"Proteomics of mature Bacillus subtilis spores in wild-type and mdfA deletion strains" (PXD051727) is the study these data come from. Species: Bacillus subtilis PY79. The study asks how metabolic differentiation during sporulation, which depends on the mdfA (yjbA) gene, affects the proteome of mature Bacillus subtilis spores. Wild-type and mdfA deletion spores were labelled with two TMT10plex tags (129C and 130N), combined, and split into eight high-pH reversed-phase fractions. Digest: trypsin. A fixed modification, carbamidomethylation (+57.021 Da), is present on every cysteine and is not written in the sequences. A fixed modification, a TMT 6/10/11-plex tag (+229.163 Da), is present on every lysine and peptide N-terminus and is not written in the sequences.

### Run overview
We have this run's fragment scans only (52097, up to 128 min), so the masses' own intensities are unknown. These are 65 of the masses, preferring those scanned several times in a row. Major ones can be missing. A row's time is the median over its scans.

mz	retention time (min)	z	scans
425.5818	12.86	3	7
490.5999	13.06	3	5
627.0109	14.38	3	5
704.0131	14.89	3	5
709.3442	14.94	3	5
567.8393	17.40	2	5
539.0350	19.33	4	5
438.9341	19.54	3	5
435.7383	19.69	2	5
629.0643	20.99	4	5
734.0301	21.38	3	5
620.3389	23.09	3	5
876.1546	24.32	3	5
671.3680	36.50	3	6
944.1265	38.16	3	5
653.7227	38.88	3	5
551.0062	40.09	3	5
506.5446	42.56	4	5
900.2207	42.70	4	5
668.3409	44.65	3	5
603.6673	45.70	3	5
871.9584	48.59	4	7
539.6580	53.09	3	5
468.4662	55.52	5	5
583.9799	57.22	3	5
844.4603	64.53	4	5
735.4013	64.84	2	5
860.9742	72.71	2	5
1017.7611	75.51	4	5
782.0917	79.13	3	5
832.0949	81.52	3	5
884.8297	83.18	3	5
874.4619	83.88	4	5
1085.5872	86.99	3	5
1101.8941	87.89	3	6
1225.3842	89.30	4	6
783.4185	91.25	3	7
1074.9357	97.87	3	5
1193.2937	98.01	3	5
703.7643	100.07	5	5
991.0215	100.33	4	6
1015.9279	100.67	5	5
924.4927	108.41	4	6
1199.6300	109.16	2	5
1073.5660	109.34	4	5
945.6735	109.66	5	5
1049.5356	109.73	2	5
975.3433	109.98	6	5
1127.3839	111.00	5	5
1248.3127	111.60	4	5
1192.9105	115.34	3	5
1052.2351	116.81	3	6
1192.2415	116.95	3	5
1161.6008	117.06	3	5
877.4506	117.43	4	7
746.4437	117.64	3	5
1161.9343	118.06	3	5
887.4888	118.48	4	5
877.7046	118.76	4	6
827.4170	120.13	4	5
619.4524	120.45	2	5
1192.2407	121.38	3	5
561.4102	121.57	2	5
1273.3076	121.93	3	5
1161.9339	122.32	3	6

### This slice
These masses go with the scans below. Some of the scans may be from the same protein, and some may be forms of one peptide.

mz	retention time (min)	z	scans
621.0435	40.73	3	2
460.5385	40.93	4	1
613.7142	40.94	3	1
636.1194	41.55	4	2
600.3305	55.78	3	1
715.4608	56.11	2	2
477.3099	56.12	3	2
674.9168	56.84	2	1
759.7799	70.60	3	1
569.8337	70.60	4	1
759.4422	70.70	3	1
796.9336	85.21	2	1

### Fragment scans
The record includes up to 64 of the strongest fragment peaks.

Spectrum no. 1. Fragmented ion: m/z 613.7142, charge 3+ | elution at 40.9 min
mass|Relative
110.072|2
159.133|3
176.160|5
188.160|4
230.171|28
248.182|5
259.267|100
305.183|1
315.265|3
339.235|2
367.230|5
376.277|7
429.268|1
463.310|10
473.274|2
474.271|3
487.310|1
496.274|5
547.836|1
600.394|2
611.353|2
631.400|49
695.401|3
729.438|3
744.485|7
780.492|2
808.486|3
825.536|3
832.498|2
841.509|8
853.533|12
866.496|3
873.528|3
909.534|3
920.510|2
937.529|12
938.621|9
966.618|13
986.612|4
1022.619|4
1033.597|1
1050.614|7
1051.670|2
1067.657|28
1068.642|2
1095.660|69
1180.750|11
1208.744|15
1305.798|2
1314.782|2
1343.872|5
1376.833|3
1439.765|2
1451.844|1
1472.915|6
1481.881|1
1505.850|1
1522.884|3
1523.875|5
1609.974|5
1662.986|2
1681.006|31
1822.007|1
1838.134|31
Peptide call: HEKLEIPASK
Conf.: near certain
Competing matches: none
Assignments: y1 376.277; y2 463.310; y4 631.400; y5 744.485; y6 873.528; y7 986.612; y8 1343.872; y9 1472.915; b1 367.230; b2 496.274; b3 853.533; b4 966.618; b5 1095.660; b6 1208.744; b7 1305.798; b8 1376.833; a1 339.235; a3 825.536; a4 938.621; a6 1180.750; int(EKL) 600.394; int(EKLE) 729.438; imm(H) 110.072; whole tag 230.171

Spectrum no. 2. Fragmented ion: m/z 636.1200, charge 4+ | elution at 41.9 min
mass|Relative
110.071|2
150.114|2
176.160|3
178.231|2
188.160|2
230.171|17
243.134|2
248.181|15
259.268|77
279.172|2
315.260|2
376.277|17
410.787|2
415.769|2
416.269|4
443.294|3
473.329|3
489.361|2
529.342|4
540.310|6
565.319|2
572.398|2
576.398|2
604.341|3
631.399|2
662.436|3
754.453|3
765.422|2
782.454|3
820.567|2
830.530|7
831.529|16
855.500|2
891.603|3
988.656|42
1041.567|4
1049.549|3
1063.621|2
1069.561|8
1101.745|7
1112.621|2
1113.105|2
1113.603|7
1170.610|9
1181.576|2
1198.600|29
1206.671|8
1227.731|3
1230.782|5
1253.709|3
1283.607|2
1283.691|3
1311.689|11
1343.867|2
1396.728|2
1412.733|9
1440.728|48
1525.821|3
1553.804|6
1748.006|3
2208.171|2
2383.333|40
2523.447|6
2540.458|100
Peptide call: unknown

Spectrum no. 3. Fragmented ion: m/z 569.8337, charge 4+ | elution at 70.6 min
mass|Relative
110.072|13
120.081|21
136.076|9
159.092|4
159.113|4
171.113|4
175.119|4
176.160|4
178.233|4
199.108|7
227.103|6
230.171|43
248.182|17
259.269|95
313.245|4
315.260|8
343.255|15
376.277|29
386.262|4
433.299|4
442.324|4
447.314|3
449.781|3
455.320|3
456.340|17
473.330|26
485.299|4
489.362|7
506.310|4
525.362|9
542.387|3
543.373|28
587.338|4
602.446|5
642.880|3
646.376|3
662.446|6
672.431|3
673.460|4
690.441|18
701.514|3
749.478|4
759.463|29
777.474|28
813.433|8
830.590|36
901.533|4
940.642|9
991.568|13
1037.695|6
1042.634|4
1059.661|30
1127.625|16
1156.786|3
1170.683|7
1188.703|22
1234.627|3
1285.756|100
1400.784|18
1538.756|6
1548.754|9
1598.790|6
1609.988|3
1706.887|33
Peptide call: IISFSVDPENDKPK
Conf.: near certain
Competing matches: none
Assignments: y1 376.277; y2 473.330; y3 830.590; y5 1059.661; y6 1188.703; y7 1285.756; y8 1400.784; b1 343.255; b2 456.340; b3 543.373; b4 690.441; b5 777.474; b7 991.568; y2-H2O 455.320; y5-NH3 1042.634; y6-H2O 1170.683; b3-H2O 525.362; b4-H2O 672.431; b5-H2O 759.463; a1 315.260; a4 662.446; a5 749.478; int(PE-CO) 199.108; int(PE) 227.103; int(NDK) 587.338; int(PENDK) 813.433; imm(F) 120.081; whole tag 230.171

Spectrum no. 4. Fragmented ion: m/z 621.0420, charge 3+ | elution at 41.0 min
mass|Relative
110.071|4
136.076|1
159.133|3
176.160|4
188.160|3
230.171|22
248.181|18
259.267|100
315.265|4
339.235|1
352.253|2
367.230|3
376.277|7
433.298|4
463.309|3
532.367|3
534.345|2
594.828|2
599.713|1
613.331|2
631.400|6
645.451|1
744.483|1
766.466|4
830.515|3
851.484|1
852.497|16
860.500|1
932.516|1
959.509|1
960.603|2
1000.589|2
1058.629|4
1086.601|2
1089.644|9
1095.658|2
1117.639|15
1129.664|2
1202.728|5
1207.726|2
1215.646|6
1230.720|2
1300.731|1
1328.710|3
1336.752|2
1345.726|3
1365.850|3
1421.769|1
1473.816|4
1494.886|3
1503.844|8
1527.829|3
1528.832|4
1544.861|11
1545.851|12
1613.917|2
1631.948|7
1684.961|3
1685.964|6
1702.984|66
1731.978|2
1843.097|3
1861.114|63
Peptide call: HEKLEIPASK with a sodium ion in place of a proton (+21.982 Da) (unlocalised)
Conf.: toss-up
Competing matches: none
Assignments: y1 376.277; y2 463.309; y3 534.345; y4 631.400; y5 744.483; y8 1365.850; y9 1494.886; b1 367.230; b5 1117.639; b6 1230.720; a1 339.235; a5 1089.644; a6 1202.728; p 1861.114; imm(H) 110.071; whole tag 230.171

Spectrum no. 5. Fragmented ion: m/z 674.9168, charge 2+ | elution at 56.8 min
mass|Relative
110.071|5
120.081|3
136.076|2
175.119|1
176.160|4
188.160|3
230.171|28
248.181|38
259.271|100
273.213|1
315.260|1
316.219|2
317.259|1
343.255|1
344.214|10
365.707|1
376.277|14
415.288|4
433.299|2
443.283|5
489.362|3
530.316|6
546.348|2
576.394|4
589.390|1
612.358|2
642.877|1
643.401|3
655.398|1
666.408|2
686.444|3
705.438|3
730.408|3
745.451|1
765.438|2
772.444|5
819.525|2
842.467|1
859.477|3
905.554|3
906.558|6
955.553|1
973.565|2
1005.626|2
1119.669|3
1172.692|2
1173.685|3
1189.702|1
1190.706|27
Peptide call: NVSLESLK picked at isotope +1
Conf.: near certain
Competing matches: none
Assignments: y1 376.277; y2 489.362; y3 576.394; y4 705.438; y6 905.554; b1 344.214; b2 443.283; b3 530.316; b4 643.401; b5 772.444; b6 859.477; a1 316.219; a2 415.288; whole tag 230.171; y6 isotope 906.558

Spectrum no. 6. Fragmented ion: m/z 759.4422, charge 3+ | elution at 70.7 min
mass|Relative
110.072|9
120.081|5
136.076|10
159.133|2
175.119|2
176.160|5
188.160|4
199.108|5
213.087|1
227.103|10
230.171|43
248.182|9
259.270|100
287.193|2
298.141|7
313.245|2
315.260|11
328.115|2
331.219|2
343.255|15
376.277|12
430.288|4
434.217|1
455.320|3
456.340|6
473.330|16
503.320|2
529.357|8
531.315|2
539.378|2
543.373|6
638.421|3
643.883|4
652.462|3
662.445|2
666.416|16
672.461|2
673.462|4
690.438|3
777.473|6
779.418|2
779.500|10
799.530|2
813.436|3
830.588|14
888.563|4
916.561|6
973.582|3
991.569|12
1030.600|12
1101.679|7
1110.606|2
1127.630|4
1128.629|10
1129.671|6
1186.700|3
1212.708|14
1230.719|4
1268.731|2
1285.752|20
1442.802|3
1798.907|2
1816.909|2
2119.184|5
Same neutral mass as scan 3, in a different charge state and at about the same time. The peaks in common include that scan's b3, b4, b5, b7, y1, y2, y3 and y7.
Peptide call: IISFSVDPENDKPK
Conf.: near certain
Competing matches: none
Assignments: y1 376.277; y2 473.330; y3 830.588; y7 1285.752; b1 343.255; b2 456.340; b3 543.373; b4 690.438; b5 777.473; b7 991.569; y2-H2O 455.320; y7-NH3 1268.731; a1 315.260; a4 662.445; int(PENDK) 813.436; imm(F) 120.081; whole tag 230.171

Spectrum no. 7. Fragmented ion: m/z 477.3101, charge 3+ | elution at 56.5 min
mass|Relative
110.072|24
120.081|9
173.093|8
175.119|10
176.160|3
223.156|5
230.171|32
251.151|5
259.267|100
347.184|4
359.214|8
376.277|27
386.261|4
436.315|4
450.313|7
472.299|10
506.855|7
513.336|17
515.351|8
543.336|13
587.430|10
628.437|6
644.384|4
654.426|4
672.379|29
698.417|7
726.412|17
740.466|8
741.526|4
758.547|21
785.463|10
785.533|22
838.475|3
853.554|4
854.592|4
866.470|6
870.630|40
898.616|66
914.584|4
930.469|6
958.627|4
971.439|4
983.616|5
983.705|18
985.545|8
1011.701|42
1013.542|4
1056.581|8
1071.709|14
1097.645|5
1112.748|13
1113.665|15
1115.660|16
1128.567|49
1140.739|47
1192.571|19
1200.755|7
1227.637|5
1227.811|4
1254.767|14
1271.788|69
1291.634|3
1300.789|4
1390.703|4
Peptide call: EIAEILKR
Conf.: very likely
Competing matches: none
Assignments: y1 175.119; y4 758.547; y6 958.627; y7 1071.709; b1 359.214; b2 472.299; b3 543.336; b4 672.379; b5 785.463; y2-NH3 515.351; y3-NH3 628.437; y4-NH3 741.526; a4 644.384; whole tag 230.171

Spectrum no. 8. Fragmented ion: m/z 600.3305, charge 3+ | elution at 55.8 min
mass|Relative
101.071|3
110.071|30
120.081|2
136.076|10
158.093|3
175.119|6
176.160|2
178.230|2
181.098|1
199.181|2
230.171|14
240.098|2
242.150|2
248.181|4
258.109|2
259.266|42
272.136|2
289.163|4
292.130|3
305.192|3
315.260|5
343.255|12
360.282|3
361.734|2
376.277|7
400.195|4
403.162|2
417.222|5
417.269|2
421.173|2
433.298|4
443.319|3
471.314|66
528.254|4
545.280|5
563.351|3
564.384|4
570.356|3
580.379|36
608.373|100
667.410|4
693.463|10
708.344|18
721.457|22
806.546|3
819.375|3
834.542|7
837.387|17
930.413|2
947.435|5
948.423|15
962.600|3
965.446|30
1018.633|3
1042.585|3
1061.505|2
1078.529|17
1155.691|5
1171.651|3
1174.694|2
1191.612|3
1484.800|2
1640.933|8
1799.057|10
Peptide call: IQHLIQEYQQGGR
Conf.: near certain
Competing matches: none
Assignments: y1 175.119; y3 289.163; y4 417.222; y5 545.280; y6 708.344; y7 837.387; y8 965.446; y9 1078.529; y10 1191.612; b1 343.255; b2 471.314; b3 608.373; b4 721.457; b5 834.542; b6 962.600; y1-NH3 158.093; y3-NH3 272.136; y4-NH3 400.195; y5-NH3 528.254; y7-H2O 819.375; y8-H2O 947.435; y8-NH3 948.423; y9-NH3 1061.505; a1 315.260; a2 443.319; a3 580.379; a4 693.463; a5 806.546; int(QE-H2O) 240.098; int(IQ) 242.150; int(QE) 258.109; int(YQ) 292.130; int(QEY-H2O) 403.162; int(QEY) 421.173; imm(Q) 101.071; imm(H) 110.071; imm(Y) 136.076; whole tag 230.171

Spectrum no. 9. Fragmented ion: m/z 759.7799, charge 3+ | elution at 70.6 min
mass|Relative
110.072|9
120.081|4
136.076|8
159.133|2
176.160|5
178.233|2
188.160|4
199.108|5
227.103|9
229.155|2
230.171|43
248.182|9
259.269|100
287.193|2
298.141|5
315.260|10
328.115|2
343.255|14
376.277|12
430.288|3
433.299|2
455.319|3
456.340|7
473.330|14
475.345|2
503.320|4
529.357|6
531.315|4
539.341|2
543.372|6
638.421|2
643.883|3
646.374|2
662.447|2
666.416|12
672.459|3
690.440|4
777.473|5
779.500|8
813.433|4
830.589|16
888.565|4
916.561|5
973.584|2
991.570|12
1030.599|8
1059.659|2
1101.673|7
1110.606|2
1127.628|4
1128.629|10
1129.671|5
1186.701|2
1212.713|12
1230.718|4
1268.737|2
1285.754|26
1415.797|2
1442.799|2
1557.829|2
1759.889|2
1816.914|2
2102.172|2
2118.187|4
Peptide call: IISFSVDPENDKPK picked at isotope +1
Conf.: near certain
Competing matches: none
Assignments: y1 376.277; y2 473.330; y3 830.589; y5 1059.659; y7 1285.754; b1 343.255; b2 456.340; b3 543.372; b4 690.440; b5 777.473; b7 991.570; y2-H2O 455.319; y7-NH3 1268.737; a1 315.260; a4 662.447; int(PENDK) 813.433; imm(F) 120.081; whole tag 230.171

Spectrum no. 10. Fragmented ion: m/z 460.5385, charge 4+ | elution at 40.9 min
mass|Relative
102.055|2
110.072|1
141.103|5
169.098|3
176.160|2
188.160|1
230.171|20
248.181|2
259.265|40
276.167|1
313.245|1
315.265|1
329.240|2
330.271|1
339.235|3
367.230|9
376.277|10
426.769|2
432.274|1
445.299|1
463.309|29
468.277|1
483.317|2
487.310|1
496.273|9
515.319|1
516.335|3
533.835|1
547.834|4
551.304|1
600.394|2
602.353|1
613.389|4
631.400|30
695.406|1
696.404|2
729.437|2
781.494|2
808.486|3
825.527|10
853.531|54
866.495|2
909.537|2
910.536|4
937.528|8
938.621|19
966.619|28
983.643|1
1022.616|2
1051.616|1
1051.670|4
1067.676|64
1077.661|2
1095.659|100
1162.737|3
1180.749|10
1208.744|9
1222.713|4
Same neutral mass as scan 1, at another charge and at about the same time. Shared peaks include that scan's b2, b3, b4, b5, b6, y1, y2 and y4.
Peptide call: HEKLEIPASK
Conf.: near certain
Competing matches: none
Assignments: y1 376.277; y2 463.309; y4 631.400; b1 367.230; b2 496.273; b3 853.531; b4 966.619; b5 1095.659; b6 1208.744; y2-H2O 445.299; y3-H2O 516.335; y4-H2O 613.389; a1 339.235; a2 468.277; a4 938.621; a6 1180.749; int(PA-CO) 141.103; int(PA) 169.098; int(EK) 487.310; int(EKL) 600.394; int(EKLE) 729.437; imm(E) 102.055; imm(H) 110.072; whole tag 230.171

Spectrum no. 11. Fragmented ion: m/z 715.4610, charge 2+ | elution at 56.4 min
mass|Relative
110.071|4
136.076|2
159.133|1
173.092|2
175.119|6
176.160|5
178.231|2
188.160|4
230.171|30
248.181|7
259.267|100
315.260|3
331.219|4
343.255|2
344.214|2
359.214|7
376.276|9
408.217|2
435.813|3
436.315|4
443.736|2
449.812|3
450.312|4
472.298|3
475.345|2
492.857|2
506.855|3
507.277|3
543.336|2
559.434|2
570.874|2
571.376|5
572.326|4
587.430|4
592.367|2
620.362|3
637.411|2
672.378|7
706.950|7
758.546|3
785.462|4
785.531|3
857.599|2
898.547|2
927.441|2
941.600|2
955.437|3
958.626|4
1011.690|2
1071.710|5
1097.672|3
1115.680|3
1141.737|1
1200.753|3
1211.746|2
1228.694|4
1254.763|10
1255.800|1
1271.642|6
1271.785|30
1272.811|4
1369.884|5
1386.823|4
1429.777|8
The same neutral mass as scan 7, at another charge and at about the same time. Recurring here: scan 7's b2, b3, b4, b5, y1, y4, y6 and y7.
Peptide call: EIAEILKR
Conf.: near certain
Competing matches: none
Assignments: y1 175.119; y4 758.546; y6 958.626; y7 1071.710; b1 359.214; b2 472.298; b3 543.336; b4 672.378; b5 785.462; b6 898.547; b7 1255.800; y6-NH3 941.600; a1 331.219; p-NH3++ 706.950; whole tag 230.171

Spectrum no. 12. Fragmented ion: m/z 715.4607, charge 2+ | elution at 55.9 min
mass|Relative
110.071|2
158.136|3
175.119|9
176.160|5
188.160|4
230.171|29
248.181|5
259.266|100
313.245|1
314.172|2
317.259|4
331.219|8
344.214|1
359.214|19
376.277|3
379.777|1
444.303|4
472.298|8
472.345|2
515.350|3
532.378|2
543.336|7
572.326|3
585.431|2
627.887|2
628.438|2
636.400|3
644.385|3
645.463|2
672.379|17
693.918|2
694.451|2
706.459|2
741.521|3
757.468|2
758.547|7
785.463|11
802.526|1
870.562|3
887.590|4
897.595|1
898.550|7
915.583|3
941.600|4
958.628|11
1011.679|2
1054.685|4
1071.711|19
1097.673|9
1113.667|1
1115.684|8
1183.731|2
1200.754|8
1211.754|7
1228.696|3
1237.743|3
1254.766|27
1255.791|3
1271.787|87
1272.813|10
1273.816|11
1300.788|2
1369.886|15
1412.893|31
Same precursor as scan 11. Recurring here: scan 11's b3, b4, b5, b6, y1, y4, y6 and y7.
Peptide call: EIAEILKR
Conf.: near certain
Competing matches: none
Assignments: y1 175.119; y2 532.378; y3 645.463; y4 758.547; y4++ 379.777; y5 887.590; y5++ 444.303; y6 958.628; y7 1071.711; b1 359.214; b2 472.298; b3 543.336; b4 672.379; b5 785.463; b6 898.550; y2-NH3 515.350; y3-NH3 628.438; y4-NH3 741.521; y5-NH3 870.562; y6-NH3 941.600; y7-NH3 1054.685; a1 331.219; a4 644.385; a5 757.468; p-H2O++ 706.459; int(IAE) 314.172; whole tag 230.171

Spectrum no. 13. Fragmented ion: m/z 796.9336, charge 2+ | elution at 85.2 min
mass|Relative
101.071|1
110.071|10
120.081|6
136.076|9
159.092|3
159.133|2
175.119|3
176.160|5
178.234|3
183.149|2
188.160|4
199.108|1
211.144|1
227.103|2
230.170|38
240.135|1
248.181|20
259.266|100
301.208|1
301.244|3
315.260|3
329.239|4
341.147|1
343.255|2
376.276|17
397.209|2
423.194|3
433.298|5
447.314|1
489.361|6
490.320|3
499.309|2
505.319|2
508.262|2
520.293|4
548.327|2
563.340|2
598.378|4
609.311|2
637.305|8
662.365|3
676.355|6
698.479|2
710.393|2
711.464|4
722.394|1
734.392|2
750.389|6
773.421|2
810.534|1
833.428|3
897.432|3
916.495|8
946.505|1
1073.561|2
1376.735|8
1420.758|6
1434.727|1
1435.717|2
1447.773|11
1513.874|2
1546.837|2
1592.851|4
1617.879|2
Peptide call: VMTDPIADMLTR picked at isotope +1
Conf.: long shot
Competing matches: none
Assignments: y1 175.119; y4 520.293; y8 916.495; b1 329.239; b4 676.355; a1 301.244; whole tag 230.170

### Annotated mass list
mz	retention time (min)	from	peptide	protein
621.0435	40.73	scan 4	HEKLEIPASK and a sodium ion in place of a proton (+21.982 Da), position not fixed by the fragments (only a guess)	rpsH, if the peptide is right
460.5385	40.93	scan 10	HEKLEIPASK	rpsH
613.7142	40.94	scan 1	HEKLEIPASK	rpsH
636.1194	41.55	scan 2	unlabelled	-
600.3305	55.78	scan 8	IQHLIQEYQQGGR	ywlC
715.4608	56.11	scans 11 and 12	EIAEILKR	rpsH
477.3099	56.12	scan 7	EIAEILKR	rpsH
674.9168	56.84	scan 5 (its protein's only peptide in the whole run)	NVSLESLK picked at isotope +1	ypmQ (rests on one peptide)
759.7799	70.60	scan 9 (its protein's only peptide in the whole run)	IISFSVDPENDKPK picked at isotope +1	ypmQ (rests on one peptide)
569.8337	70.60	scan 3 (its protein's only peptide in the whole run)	IISFSVDPENDKPK	ypmQ (rests on one peptide)
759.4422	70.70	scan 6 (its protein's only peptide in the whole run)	IISFSVDPENDKPK	ypmQ (rests on one peptide)
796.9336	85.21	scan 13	VMTDPIADMLTR picked at isotope +1 (only a guess)	rpsH, if the peptide is right

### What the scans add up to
- Scans 1, 7, 10, 11 and 12: 2 peptides of Small ribosomal subunit protein uS8 (rpsH, P12879). These scans cover residues 22-31 and 35-42 of its 132 residues. Scans 4 and 13 may belong here too.
- Scans 3, 5, 6 and 9: 2 peptides of SCO1 protein homolog (ypmQ, P54178). These scans cover residues 44-51 and 91-104 of its 193 residues.